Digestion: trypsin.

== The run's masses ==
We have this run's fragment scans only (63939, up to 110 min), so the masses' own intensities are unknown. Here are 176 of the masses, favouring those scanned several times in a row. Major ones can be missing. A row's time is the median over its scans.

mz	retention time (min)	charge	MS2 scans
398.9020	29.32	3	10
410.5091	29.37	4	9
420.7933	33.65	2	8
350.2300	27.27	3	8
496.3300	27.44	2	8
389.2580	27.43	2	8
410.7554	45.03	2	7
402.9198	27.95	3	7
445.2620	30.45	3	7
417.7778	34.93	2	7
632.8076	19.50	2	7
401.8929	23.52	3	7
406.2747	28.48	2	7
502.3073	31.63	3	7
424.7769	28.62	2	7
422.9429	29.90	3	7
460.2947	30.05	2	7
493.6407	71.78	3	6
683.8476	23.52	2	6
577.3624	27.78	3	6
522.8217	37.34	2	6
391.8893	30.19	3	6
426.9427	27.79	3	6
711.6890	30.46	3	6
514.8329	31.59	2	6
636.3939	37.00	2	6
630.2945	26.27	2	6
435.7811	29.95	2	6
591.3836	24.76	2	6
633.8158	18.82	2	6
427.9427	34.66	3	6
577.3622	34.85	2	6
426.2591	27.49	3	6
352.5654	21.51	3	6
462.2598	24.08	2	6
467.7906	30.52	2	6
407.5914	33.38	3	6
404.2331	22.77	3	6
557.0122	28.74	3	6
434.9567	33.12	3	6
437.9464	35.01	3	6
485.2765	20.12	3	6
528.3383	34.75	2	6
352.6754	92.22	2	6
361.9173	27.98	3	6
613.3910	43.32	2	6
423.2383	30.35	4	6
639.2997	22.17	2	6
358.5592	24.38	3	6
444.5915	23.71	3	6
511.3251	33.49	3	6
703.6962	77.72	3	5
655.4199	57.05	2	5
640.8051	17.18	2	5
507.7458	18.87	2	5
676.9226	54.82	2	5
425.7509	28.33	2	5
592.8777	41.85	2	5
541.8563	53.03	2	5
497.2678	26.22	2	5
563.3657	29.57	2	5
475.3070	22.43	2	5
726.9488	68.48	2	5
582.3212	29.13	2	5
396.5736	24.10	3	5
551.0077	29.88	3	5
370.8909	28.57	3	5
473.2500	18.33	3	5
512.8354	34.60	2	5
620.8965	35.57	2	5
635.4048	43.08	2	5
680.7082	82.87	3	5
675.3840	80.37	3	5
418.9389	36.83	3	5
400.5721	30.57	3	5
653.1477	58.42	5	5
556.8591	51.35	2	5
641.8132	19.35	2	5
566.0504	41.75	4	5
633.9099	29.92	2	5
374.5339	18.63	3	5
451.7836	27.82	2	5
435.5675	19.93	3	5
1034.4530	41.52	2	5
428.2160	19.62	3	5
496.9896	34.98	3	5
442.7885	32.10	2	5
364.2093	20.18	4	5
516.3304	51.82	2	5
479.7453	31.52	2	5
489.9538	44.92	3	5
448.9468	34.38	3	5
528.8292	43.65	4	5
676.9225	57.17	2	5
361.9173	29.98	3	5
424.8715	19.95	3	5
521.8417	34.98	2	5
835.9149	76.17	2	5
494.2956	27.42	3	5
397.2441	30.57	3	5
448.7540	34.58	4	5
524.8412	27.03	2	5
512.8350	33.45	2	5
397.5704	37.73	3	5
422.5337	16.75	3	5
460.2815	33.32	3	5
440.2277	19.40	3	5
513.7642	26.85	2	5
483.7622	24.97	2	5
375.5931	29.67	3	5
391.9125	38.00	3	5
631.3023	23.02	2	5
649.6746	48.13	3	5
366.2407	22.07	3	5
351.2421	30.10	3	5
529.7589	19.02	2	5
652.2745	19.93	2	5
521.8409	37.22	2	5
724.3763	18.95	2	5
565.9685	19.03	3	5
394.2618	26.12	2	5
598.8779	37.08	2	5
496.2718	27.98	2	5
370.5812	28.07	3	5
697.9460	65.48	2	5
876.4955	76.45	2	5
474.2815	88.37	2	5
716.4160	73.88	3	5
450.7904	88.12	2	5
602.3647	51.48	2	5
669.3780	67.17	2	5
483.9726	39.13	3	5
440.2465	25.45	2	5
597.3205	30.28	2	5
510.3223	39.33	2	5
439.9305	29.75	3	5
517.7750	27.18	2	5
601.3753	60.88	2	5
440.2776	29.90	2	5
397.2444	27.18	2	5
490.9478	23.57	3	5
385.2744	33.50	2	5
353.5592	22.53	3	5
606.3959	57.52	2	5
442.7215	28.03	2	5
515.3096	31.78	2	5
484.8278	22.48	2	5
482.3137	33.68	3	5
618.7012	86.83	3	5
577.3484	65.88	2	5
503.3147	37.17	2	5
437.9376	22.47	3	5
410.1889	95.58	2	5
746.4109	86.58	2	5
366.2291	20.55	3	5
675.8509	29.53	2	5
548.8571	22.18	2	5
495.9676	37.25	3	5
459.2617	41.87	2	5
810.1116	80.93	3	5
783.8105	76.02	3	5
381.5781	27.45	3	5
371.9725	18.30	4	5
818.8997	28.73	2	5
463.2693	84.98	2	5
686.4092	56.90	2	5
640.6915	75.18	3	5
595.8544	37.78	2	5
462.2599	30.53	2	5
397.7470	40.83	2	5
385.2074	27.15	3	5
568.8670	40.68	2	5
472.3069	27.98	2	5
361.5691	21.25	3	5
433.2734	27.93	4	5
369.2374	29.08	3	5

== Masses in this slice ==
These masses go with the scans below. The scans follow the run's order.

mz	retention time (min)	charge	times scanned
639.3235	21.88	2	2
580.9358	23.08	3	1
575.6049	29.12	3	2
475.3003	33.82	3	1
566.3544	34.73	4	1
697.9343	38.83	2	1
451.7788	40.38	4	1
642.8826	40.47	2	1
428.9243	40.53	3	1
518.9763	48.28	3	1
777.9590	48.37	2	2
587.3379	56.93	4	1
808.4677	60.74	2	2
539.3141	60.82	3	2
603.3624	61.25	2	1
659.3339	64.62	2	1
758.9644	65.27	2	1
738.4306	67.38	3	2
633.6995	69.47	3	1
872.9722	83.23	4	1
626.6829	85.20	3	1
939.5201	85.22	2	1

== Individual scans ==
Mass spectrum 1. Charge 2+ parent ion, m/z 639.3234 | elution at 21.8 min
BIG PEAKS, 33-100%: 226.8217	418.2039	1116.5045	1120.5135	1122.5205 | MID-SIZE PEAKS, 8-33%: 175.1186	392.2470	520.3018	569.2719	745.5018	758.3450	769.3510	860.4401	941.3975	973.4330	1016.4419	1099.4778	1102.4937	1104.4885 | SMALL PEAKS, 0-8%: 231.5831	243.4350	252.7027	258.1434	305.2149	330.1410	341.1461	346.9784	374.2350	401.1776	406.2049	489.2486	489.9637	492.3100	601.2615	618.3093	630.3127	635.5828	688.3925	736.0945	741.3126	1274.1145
Top hit: (tmtpro)-SQPAGDAGDR (80%)
Peak annotations:
* 175.1186 = y1
* 305.2149 = tag ion
* 330.1410 = y3-17
* 341.1461 = internal PAGD
* 392.2470 = b1
* 401.1776 = y4-17
* 418.2039 = y4
* 492.3100 = a2
* 520.3018 = b2
* 630.3127 = precursor-18^2+
* 688.3925 = b4
* 741.3126 = y8-17
* 758.3450 = y8
* 860.4401 = b6

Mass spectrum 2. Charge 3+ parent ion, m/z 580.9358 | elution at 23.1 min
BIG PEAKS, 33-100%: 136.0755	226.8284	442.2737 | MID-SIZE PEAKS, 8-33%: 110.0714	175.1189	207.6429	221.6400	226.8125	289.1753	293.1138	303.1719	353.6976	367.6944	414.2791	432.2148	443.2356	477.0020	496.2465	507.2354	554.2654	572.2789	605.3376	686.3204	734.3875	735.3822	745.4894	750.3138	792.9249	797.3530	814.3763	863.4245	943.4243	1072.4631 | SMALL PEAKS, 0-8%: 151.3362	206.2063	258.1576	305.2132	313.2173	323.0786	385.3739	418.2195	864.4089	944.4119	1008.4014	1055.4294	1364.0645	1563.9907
Top hit: (tmtpro)-HYEEQNENAM(ox)R (99%)
Peak annotations:
* 110.0714 = imm. H
* 136.0755 = imm. Y
* 175.1189 = y1
* 221.6400 = b1^2+
* 258.1576 = y2-64
* 293.1138 = internal YE
* 303.1719 = b2^2+
* 305.2132 = tag ion
* 367.6944 = b3^2+
* 414.2791 = a1
* 432.2148 = b4^2+
* 442.2737 = b1
* 443.2356 = y4-64
* 496.2465 = b5^2+
* 507.2354 = y4
* 572.2789 = y5-64
* 605.3376 = b2
* 686.3204 = y6-64
* 734.3875 = b3
* 750.3138 = y6
* 814.3763 = y7-64
* 863.4245 = b4
* 943.4243 = y8-64
* 1072.4631 = y9-64

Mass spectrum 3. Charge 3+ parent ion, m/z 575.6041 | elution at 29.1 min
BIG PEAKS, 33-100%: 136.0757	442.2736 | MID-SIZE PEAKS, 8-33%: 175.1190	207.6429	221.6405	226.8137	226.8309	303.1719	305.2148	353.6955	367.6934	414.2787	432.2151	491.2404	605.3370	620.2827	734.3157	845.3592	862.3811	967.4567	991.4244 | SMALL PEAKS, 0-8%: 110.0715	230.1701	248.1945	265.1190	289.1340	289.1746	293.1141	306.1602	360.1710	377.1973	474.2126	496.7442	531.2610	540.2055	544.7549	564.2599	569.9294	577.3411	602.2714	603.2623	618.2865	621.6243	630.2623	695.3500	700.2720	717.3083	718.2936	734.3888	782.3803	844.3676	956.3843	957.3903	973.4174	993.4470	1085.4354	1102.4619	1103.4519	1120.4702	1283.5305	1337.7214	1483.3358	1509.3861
Compared with scan 2, this peptide measures about 16.00 Da lighter. Recurring here: scan 2's b1, b1^2+, b2, b2^2+, b3^2+, b4^2+ and y1. Shifted by that mass: that scan's y4 to 491.2404.
Top hit: (tmtpro)-HYEEQNENAMR (99%)
Peak annotations:
* 110.0715 = imm. H
* 136.0757 = imm. Y
* 175.1190 = y1
* 221.6405 = b1^2+
* 265.1190 = internal YE-28
* 289.1340 = y2-17
* 293.1141 = internal YE
* 303.1719 = b2^2+
* 305.2148 = tag ion
* 306.1602 = y2
* 360.1710 = y3-17
* 367.6934 = b3^2+
* 377.1973 = y3
* 414.2787 = a1
* 432.2151 = b4^2+
* 442.2736 = b1
* 474.2126 = y4-17
* 491.2404 = y4
* 544.7549 = b6-17^2+
* 569.9294 = precursor-17^3+
* 577.3411 = a2
* 602.2714 = y5-18
* 605.3370 = b2
* 620.2827 = y5
* 844.3676 = y7-18
* 845.3592 = y7-17
* 862.3811 = y7
* 973.4174 = y8-18
* 991.4244 = y8
* 1102.4619 = y9-18
* 1103.4519 = y9-17
* 1120.4702 = y9
* 1283.5305 = y10

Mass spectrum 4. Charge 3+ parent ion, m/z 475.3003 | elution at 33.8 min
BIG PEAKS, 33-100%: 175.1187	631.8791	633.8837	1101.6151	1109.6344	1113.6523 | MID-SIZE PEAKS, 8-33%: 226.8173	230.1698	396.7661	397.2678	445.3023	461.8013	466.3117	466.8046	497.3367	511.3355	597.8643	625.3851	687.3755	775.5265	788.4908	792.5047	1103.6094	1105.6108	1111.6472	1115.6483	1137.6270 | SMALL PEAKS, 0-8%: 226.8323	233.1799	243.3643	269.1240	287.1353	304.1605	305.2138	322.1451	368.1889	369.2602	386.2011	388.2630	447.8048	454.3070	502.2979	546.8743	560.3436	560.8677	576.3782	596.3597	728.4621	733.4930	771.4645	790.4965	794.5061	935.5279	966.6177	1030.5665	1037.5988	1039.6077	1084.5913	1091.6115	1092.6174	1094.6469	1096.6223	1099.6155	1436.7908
Top hit: (tmtpro)-K(tmtpro)GQVVER (95%)
Peak annotations:
* 175.1187 = y1
* 287.1353 = y2-17
* 304.1605 = y2
* 305.2138 = tag ion
* 369.2602 = b1^2+
* 386.2011 = y3-17
* 461.8013 = b3^2+
* 502.2979 = y4
* 511.3355 = b4^2+
* 560.8677 = b5^2+
* 625.3851 = b6^2+
* 687.3755 = y6

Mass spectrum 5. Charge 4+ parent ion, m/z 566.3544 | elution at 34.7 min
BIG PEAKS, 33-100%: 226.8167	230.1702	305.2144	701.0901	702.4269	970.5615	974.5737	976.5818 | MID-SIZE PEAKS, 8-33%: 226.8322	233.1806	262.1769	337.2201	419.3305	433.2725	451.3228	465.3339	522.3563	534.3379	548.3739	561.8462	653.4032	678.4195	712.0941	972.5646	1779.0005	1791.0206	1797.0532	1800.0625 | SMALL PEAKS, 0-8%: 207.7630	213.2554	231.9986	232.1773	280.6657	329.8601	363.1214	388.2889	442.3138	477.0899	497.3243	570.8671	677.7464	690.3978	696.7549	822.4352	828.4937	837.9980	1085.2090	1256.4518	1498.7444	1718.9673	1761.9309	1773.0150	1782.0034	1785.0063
Top hit: (tmtpro)-QQK(tmtpro)EQEK(tmtpro)K(tmtpro) (75%)
Peak annotations:
* 305.2144 = tag ion
* 433.2725 = b1
* 442.3138 = y2^2+
* 451.3228 = y1
* 497.3243 = b3^2+
* 561.8462 = b4^2+
* 570.8671 = y4^2+
* 690.3978 = b6^2+

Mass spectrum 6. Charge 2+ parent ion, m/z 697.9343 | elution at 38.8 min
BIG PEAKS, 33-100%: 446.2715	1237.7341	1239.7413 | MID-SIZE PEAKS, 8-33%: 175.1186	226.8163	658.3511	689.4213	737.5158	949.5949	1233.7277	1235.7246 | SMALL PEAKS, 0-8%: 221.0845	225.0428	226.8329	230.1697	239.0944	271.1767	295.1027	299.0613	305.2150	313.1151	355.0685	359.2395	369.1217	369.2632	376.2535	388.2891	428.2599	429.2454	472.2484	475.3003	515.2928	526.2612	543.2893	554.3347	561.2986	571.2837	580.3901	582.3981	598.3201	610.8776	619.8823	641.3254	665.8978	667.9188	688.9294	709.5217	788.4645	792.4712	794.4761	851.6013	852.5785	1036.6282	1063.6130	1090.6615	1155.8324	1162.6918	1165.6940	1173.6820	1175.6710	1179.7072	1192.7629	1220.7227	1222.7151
Top hit: (tmtpro)-K(tmtpro)PN(deam)SALR (99%)
Peak annotations:
* 175.1186 = y1
* 271.1767 = y2-17
* 305.2150 = tag ion
* 359.2395 = y3
* 428.2599 = y4-18
* 429.2454 = y4-17
* 446.2715 = y4
* 543.2893 = y5-18
* 554.3347 = b5^2+
* 561.2986 = y5
* 610.8776 = b6^2+
* 641.3254 = y6-17
* 658.3511 = y6
* 688.9294 = precursor-18^2+
* 689.4213 = precursor-17^2+
* 709.5217 = a1
* 737.5158 = b1
* 949.5949 = b3
* 1036.6282 = b4

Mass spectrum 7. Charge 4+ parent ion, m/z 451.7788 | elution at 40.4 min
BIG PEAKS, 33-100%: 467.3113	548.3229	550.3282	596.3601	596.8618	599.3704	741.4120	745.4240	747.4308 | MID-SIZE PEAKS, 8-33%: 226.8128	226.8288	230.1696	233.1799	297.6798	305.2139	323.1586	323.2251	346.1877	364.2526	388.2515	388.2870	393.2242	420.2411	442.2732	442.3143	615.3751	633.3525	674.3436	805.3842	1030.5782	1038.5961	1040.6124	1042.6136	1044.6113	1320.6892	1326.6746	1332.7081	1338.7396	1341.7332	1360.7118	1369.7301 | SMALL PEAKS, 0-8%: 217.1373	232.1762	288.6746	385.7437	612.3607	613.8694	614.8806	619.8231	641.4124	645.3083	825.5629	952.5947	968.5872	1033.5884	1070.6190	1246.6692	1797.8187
Top hit: (tmtpro)-DRDMVK(tmtpro)K(tmtpro) (65%)
Peak annotations:
* 288.6746 = b2^2+
* 305.2139 = tag ion
* 346.1877 = b3^2+
* 420.2411 = b1
* 442.3143 = y2^2+
* 614.8806 = y5^2+
* 674.3436 = b3-17
* 805.3842 = b4-17

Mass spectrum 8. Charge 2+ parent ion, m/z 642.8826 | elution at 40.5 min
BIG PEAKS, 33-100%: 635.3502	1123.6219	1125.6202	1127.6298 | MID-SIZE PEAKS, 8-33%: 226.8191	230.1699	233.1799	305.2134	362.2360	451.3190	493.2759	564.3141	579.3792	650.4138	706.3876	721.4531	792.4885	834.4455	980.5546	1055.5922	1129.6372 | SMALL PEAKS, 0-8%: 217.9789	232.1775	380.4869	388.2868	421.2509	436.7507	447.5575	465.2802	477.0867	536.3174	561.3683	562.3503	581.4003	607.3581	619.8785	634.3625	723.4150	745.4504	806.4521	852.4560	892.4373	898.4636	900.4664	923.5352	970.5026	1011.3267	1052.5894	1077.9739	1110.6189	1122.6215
Top hit: (tmtpro)-GMAAAQK(tmtpro) (99%)
Peak annotations:
* 305.2134 = tag ion
* 362.2360 = b1
* 451.3190 = y1
* 465.2802 = a2
* 493.2759 = b2
* 536.3174 = a3
* 561.3683 = y2-18
* 562.3503 = y2-17
* 564.3141 = b3
* 579.3792 = y2
* 607.3581 = a4
* 635.3502 = b4
* 650.4138 = y3
* 706.3876 = b5
* 721.4531 = y4
* 792.4885 = y5
* 806.4521 = a6
* 834.4455 = b6
* 923.5352 = y6

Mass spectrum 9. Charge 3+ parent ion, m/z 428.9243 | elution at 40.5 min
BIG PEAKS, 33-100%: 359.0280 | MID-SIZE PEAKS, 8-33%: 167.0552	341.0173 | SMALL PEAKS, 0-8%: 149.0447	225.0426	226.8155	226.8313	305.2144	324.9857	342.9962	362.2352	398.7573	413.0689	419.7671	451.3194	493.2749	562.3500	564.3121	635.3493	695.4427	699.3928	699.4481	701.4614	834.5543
The same neutral mass as scan 8, in a different charge state and at about the same time. The peaks in common include scan 8's b1, b2, b3, b4 and y1.
Top hit: (tmtpro)-GMAAAQK(tmtpro) (90%)
Peak annotations:
* 305.2144 = tag ion
* 362.2352 = b1
* 451.3194 = y1
* 493.2749 = b2
* 562.3500 = y2-17
* 564.3121 = b3
* 635.3493 = b4

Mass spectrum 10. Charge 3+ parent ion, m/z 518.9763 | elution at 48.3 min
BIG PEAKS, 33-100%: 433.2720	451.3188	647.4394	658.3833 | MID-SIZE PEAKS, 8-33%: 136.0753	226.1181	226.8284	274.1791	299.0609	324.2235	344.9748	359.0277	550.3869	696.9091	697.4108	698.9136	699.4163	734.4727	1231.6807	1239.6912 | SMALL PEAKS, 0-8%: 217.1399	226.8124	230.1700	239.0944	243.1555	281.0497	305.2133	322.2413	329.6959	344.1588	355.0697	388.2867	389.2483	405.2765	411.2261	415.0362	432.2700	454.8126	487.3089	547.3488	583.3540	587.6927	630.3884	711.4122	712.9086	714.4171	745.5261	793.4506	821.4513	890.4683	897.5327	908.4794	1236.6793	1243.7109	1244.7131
Top hit: (tmtpro)-QPQYSPVK(tmtpro) (99%)
Peak annotations:
* 136.0753 = imm. Y
* 226.1181 = internal PQ
* 305.2133 = tag ion
* 324.2235 = y3^2+
* 405.2765 = a1
* 433.2720 = b1
* 451.3188 = y1
* 550.3869 = y2
* 630.3884 = a3
* 647.4394 = y3
* 658.3833 = b3
* 734.4727 = y4
* 793.4506 = a4
* 821.4513 = b4
* 890.4683 = b5-18
* 897.5327 = y5
* 908.4794 = b5

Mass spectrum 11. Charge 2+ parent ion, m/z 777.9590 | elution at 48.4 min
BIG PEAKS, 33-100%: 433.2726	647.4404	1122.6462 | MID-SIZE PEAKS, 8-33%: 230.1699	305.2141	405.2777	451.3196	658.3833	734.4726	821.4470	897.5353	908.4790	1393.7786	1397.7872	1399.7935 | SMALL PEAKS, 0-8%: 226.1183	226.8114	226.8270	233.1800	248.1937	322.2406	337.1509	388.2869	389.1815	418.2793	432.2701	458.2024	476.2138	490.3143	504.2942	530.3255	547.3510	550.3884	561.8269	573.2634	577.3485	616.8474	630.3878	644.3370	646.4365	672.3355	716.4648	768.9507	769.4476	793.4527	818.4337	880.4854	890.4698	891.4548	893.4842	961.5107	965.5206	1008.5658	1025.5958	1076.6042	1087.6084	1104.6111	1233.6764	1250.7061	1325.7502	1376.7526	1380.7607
Same neutral mass as scan 10, at another charge and at about the same time. Recurring here: that scan's b3, b4, b5, y1, y2, y3, y4 and y5.
Top hit: (tmtpro)-QPQYSPVK(tmtpro) (99%)
Peak annotations:
* 226.1183 = internal PQ
* 305.2141 = tag ion
* 389.1815 = internal PQY
* 405.2777 = a1
* 433.2726 = b1
* 451.3196 = y1
* 476.2138 = internal PQYS
* 504.2942 = y6-18^2+
* 530.3255 = b2
* 550.3884 = y2
* 561.8269 = y7^2+
* 573.2634 = internal PQYSP
* 630.3878 = a3
* 647.4404 = y3
* 658.3833 = b3
* 672.3355 = internal PQYSPV
* 716.4648 = y4-18
* 734.4726 = y4
* 768.9507 = precursor-18^2+
* 769.4476 = precursor-17^2+
* 793.4527 = a4
* 821.4470 = b4
* 880.4854 = a5
* 890.4698 = b5-18
* 891.4548 = b5-17
* 897.5353 = y5
* 908.4790 = b5
* 1008.5658 = y6-17
* 1025.5958 = y6
* 1122.6462 = y7

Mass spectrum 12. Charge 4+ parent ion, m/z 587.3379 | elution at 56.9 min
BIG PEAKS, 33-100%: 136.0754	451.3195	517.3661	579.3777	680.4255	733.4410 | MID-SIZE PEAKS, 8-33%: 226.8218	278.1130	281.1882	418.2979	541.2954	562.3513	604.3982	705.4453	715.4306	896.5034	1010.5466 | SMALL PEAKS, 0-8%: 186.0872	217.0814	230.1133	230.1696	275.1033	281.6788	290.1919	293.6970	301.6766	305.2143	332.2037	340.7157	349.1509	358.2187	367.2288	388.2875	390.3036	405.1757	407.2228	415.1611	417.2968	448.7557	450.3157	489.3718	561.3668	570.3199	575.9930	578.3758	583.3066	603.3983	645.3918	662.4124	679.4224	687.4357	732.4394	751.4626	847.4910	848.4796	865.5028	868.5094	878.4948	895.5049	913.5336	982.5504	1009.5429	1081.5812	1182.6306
Top hit: no reliable match

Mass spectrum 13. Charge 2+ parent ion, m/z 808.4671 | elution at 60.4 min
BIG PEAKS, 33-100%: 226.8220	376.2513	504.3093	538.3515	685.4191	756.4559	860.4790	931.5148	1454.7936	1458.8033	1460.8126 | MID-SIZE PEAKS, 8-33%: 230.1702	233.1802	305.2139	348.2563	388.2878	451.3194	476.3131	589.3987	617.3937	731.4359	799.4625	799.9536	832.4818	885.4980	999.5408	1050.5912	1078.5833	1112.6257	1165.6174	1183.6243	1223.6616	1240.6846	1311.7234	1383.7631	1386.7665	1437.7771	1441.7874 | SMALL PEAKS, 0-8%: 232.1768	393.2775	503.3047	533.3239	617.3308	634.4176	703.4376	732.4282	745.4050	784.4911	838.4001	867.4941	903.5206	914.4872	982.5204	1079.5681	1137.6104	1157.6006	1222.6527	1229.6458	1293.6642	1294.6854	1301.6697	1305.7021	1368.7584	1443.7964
Top hit: (tmtpro)-AQLNEAFSK(tmtpro) (99%)
Peak annotations:
* 305.2139 = tag ion
* 348.2563 = a1
* 376.2513 = b1
* 451.3194 = y1
* 476.3131 = a2
* 504.3093 = b2
* 538.3515 = y2
* 589.3987 = a3
* 617.3937 = b3
* 685.4191 = y3
* 703.4376 = a4
* 731.4359 = b4
* 756.4559 = y4
* 799.4625 = precursor-18^2+
* 799.9536 = precursor-17^2+
* 832.4818 = a5
* 860.4790 = b5
* 867.4941 = y5-18
* 885.4980 = y5
* 903.5206 = a6
* 914.4872 = b6-17
* 931.5148 = b6
* 982.5204 = y6-17
* 999.5408 = y6
* 1050.5912 = a7
* 1078.5833 = b7
* 1112.6257 = y7
* 1165.6174 = b8
* 1223.6616 = y8-17
* 1240.6846 = y8

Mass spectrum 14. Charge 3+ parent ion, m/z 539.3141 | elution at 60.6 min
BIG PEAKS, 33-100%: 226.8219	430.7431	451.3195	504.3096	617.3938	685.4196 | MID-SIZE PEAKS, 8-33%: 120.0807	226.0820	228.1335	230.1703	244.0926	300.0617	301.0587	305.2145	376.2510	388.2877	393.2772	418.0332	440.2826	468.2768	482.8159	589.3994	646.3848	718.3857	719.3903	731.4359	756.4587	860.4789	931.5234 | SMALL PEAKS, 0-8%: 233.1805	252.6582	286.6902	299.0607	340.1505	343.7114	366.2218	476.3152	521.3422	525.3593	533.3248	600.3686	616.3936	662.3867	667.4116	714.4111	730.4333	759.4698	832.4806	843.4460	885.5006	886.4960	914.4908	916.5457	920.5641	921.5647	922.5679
Same neutral mass as scan 13, in a different charge state and at about the same time. Shared peaks include that scan's b3, b4, b5, b6, y1, y3, y4 and y5.
Top hit: (tmtpro)-AQLNEAFSK(tmtpro) (99%)
Peak annotations:
* 120.0807 = imm. F
* 226.0820 = internal NE-18
* 228.1335 = internal LN
* 244.0926 = internal NE
* 305.2145 = tag ion
* 376.2510 = b1
* 451.3195 = y1
* 476.3152 = a2
* 504.3096 = b2
* 589.3994 = a3
* 600.3686 = b3-17
* 617.3938 = b3
* 667.4116 = y3-18
* 685.4196 = y3
* 714.4111 = b4-17
* 731.4359 = b4
* 756.4587 = y4
* 832.4806 = a5
* 843.4460 = b5-17
* 860.4789 = b5
* 885.5006 = y5
* 914.4908 = b6-17
* 931.5234 = b6

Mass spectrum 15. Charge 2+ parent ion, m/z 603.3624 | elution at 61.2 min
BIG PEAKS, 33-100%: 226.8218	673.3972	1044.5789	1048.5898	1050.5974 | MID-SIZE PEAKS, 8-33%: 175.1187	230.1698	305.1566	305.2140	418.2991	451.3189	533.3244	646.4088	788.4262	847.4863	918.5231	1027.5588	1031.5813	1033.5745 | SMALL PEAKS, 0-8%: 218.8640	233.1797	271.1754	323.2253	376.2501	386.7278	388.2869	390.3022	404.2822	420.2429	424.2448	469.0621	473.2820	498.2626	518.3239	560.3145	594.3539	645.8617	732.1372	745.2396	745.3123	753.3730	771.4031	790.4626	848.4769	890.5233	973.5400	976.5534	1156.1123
Top hit: (tmtpro)-LDLSGGAIR (99%)
Peak annotations:
* 175.1187 = y1
* 271.1754 = y2-17
* 305.2140 = tag ion
* 390.3022 = a1
* 418.2991 = b1
* 473.2820 = y5
* 533.3244 = b2
* 560.3145 = y6
* 594.3539 = precursor-18^2+
* 646.4088 = b3
* 673.3972 = y7
* 771.4031 = y8-17
* 788.4262 = y8
* 790.4626 = b5
* 847.4863 = b6
* 890.5233 = a7
* 918.5231 = b7

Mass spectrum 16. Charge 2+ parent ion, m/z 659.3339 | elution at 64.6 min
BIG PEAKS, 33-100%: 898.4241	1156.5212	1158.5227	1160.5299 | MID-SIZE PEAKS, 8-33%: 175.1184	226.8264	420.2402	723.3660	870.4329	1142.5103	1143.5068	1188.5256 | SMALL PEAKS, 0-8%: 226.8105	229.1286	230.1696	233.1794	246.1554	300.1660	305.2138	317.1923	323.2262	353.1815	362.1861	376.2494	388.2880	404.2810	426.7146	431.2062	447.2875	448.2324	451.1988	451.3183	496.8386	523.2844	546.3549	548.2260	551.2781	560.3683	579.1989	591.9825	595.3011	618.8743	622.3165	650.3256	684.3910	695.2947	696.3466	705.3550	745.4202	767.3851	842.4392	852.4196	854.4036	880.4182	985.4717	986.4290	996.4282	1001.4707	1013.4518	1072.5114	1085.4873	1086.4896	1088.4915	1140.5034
Top hit: (tmtpro)-DMATFMAAR (99%)
Peak annotations:
* 175.1184 = y1
* 229.1286 = y2-17
* 246.1554 = y2
* 300.1660 = y3-17
* 305.2138 = tag ion
* 317.1923 = y3
* 420.2402 = b1
* 431.2062 = y4-17
* 448.2324 = y4
* 451.1988 = internal MATF
* 523.2844 = a2
* 551.2781 = b2
* 595.3011 = y5
* 622.3165 = b3
* 650.3256 = precursor-18^2+
* 696.3466 = y6
* 705.3550 = b4-18
* 723.3660 = b4
* 767.3851 = y7
* 842.4392 = a5
* 852.4196 = b5-18
* 870.4329 = b5
* 880.4182 = y8-18
* 898.4241 = y8
* 1001.4707 = b6
* 1072.5114 = b7

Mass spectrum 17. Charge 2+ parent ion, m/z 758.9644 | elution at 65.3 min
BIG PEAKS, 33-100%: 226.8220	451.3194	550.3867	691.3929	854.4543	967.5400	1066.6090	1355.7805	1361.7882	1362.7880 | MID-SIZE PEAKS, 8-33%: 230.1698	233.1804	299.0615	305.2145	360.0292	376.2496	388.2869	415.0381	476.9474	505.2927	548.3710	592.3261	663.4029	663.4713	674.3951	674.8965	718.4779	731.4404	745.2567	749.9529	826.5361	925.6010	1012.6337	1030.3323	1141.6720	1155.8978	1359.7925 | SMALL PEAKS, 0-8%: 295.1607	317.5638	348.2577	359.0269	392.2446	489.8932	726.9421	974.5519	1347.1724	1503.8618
Top hit: (tmtpro)-AESVYLVK(tmtpro) (99%)
Peak annotations:
* 305.2145 = tag ion
* 348.2577 = a1
* 376.2496 = b1
* 451.3194 = y1
* 505.2927 = b2
* 550.3867 = y2
* 592.3261 = b3
* 663.4029 = a4
* 663.4713 = y3
* 691.3929 = b4
* 749.9529 = precursor-18^2+
* 826.5361 = y4
* 854.4543 = b5
* 925.6010 = y5
* 967.5400 = b6
* 1012.6337 = y6
* 1066.6090 = b7
* 1141.6720 = y7

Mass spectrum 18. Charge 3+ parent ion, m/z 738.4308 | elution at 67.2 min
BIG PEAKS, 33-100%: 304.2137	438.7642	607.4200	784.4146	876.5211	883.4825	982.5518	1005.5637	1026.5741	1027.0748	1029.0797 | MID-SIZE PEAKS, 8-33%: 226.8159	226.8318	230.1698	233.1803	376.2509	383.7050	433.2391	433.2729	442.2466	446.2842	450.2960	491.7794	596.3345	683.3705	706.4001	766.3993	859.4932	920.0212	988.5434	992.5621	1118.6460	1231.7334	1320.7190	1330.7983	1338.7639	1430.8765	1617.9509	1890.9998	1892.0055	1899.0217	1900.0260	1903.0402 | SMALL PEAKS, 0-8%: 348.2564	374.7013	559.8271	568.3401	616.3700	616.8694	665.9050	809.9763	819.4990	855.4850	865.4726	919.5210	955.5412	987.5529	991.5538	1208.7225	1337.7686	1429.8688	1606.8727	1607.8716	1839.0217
Top hit: (tmtpro)-AGYSTVVLIEGPDK(tmtpro)R (99%)
Peak annotations:
* 304.2137 = y2^2+
* 348.2564 = a1
* 376.2509 = b1
* 433.2729 = b2
* 438.7642 = y5^2+
* 559.8271 = y7^2+
* 568.3401 = a3
* 596.3345 = b3
* 607.4200 = y2
* 616.3700 = y8^2+
* 616.8694 = y8^2+ isotope
* 665.9050 = y9^2+
* 683.3705 = b4
* 766.3993 = b5-18
* 784.4146 = b5
* 819.4990 = y4
* 855.4850 = a6
* 859.4932 = y5-17
* 865.4726 = b6-18
* 876.5211 = y5
* 883.4825 = b6
* 919.5210 = y14^2+
* 982.5518 = b7
* 987.5529 = y6-18
* 988.5434 = y6-17
* 1005.5637 = y6
* 1118.6460 = y7
* 1208.7225 = b9
* 1231.7334 = y8
* 1330.7983 = y9
* 1337.7686 = b10
* 1338.7639 = b10 isotope
* 1429.8688 = y10
* 1430.8765 = y10 isotope
* 1606.8727 = b13
* 1607.8716 = b13 isotope
* 1617.9509 = y12

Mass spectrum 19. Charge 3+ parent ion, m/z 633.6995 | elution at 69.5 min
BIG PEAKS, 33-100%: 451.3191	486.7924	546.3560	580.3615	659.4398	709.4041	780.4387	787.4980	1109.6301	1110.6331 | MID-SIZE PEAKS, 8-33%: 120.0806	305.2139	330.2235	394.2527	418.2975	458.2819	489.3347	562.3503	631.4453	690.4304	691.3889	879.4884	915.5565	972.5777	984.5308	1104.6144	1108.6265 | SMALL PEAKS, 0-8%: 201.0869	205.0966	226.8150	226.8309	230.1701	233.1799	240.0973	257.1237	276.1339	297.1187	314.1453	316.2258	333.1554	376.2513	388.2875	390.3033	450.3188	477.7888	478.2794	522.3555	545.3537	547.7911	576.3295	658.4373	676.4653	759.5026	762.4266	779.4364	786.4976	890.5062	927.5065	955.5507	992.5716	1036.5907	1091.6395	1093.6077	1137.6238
Top hit: (tmtpro)-IAGLQQGFAEEK(tmtpro) (99%)
Peak annotations:
* 120.0806 = imm. F
* 201.0869 = internal AE
* 205.0966 = internal GF
* 257.1237 = internal QQ
* 276.1339 = internal GFA
* 305.2139 = tag ion
* 314.1453 = internal QQG
* 333.1554 = internal QGF
* 390.3033 = a1
* 418.2975 = b1
* 451.3191 = y1
* 489.3347 = b2
* 546.3560 = b3
* 547.7911 = y7-18^2+
* 562.3503 = y2-18
* 580.3615 = y2
* 631.4453 = a4
* 659.4398 = b4
* 691.3889 = y3-18
* 709.4041 = y3
* 759.5026 = a5
* 762.4266 = y4-18
* 780.4387 = y4
* 787.4980 = b5
* 915.5565 = b6
* 927.5065 = y5
* 955.5507 = b7-17
* 972.5777 = b7
* 984.5308 = y6
Likely co-fragmented peptide: (tmtpro)-AAEFGVLVR, 2+, precursor 633.38. Ions: b3 576.3295, y6 690.4304, b6 879.4884, y8 890.5062, b7 992.5716, b8 1091.6395

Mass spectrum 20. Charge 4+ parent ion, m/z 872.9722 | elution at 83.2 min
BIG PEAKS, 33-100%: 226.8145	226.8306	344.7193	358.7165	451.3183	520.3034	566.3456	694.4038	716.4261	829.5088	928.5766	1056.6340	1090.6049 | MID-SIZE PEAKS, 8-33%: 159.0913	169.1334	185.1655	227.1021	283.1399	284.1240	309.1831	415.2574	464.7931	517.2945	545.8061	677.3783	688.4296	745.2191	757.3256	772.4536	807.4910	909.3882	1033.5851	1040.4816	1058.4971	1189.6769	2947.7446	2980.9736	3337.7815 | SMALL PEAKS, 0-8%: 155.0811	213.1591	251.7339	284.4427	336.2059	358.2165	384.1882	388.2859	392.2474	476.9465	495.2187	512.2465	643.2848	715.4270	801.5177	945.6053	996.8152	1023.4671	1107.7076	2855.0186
Top hit: (tmtpro)-SQPVLVQPGQTGAMNSTLWVGPEIQDK(tmtpro) (99%)
Peak annotations:
* 155.0811 = internal PG
* 159.0913 = imm. W
* 185.1655 = internal VL-28
* 213.1591 = internal VL
* 227.1021 = internal PE
* 283.1399 = internal QPG
* 284.1240 = internal GPE
* 384.1882 = internal PGQT
* 392.2474 = b1
* 451.3183 = y1
* 512.2465 = internal PGQTGA
* 517.2945 = y6^2+
* 520.3034 = b2
* 545.8061 = y7^2+
* 566.3456 = y2
* 677.3783 = y3-17
* 688.4296 = a4
* 694.4038 = y3
* 716.4261 = b4
* 801.5177 = a5
* 807.4910 = y4
* 829.5088 = b5
* 928.5766 = b6
* 1033.5851 = y6
* 1056.6340 = b7
* 1090.6049 = y7
* 1189.6769 = y8

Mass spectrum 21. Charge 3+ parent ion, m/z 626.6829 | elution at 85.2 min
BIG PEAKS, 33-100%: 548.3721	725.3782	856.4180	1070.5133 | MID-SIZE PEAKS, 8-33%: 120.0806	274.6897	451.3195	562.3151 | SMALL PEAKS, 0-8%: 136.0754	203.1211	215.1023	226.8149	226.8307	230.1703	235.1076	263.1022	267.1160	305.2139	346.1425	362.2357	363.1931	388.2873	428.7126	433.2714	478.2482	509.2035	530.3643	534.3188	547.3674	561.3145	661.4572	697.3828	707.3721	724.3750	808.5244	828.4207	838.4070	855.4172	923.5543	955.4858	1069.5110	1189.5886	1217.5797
Top hit: (tmtpro)-GAEYMVDFLPK(tmtpro) (99%)
Peak annotations:
* 120.0806 = imm. F
* 136.0754 = imm. Y
* 215.1023 = internal VD
* 235.1076 = internal DF-28
* 263.1022 = internal DF
* 274.6897 = y2^2+
* 305.2139 = tag ion
* 346.1425 = internal MVD
* 362.2357 = b1
* 433.2714 = b2
* 451.3195 = y1
* 509.2035 = internal YMVD
* 530.3643 = y2-18
* 534.3188 = a3
* 548.3721 = y2
* 562.3151 = b3
* 661.4572 = y3
* 697.3828 = a4
* 707.3721 = b4-18
* 725.3782 = b4
* 808.5244 = y4
* 828.4207 = a5
* 838.4070 = b5-18
* 856.4180 = b5
* 923.5543 = y5
* 955.4858 = b6
* 1070.5133 = b7
* 1189.5886 = a8
* 1217.5797 = b8

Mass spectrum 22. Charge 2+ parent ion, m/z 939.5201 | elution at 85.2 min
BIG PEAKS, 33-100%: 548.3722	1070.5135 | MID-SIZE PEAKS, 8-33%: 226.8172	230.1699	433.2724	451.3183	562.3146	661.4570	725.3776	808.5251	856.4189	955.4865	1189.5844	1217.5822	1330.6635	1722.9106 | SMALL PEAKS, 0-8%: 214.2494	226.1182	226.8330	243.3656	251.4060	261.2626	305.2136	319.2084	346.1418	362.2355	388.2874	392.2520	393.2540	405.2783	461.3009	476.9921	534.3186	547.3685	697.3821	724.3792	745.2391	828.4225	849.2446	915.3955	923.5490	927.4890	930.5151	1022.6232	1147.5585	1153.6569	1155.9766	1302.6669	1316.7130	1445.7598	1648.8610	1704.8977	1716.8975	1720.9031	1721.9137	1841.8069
Same neutral mass as scan 21, at another charge and at about the same time. The peaks in common include that scan's b6, b7, b8, y1, y2, y3, y4 and y5.
Top hit: (tmtpro)-GAEYMVDFLPK(tmtpro) (99%)
Peak annotations:
* 305.2136 = tag ion
* 346.1418 = internal MVD
* 362.2355 = b1
* 405.2783 = a2
* 433.2724 = b2
* 451.3183 = y1
* 534.3186 = a3
* 548.3722 = y2
* 562.3146 = b3
* 661.4570 = y3
* 697.3821 = a4
* 725.3776 = b4
* 808.5251 = y4
* 828.4225 = a5
* 856.4189 = b5
* 923.5490 = y5
* 927.4890 = a6
* 930.5151 = precursor-18^2+
* 955.4865 = b6
* 1022.6232 = y6
* 1070.5135 = b7
* 1153.6569 = y7
* 1189.5844 = a8
* 1217.5822 = b8
* 1302.6669 = a9
* 1316.7130 = y8
* 1330.6635 = b9
* 1445.7598 = y9

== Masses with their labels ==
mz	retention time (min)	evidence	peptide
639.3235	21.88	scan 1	(tmtpro)-SQPAGDAGDR (uncertain)
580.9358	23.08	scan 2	(tmtpro)-HYEEQNENAM(ox)R
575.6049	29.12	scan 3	(tmtpro)-HYEEQNENAMR
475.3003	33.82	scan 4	(tmtpro)-K(tmtpro)GQVVER
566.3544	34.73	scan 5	(tmtpro)-QQK(tmtpro)EQEK(tmtpro)K(tmtpro) (uncertain)
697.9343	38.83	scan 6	(tmtpro)-K(tmtpro)PN(deam)SALR
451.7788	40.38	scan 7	(tmtpro)-DRDMVK(tmtpro)K(tmtpro) (uncertain)
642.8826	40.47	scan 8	(tmtpro)-GMAAAQK(tmtpro)
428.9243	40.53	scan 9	(tmtpro)-GMAAAQK(tmtpro)
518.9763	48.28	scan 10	(tmtpro)-QPQYSPVK(tmtpro)
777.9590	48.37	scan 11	(tmtpro)-QPQYSPVK(tmtpro)
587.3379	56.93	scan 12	no label
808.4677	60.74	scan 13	(tmtpro)-AQLNEAFSK(tmtpro)
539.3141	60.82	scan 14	(tmtpro)-AQLNEAFSK(tmtpro)
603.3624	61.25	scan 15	(tmtpro)-LDLSGGAIR
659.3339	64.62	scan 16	(tmtpro)-DMATFMAAR
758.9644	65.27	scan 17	(tmtpro)-AESVYLVK(tmtpro)
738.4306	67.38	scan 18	(tmtpro)-AGYSTVVLIEGPDK(tmtpro)R
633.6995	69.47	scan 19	(tmtpro)-IAGLQQGFAEEK(tmtpro)
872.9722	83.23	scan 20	(tmtpro)-SQPVLVQPGQTGAMNSTLWVGPEIQDK(tmtpro)
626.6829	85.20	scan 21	(tmtpro)-GAEYMVDFLPK(tmtpro)
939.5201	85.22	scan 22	(tmtpro)-GAEYMVDFLPK(tmtpro)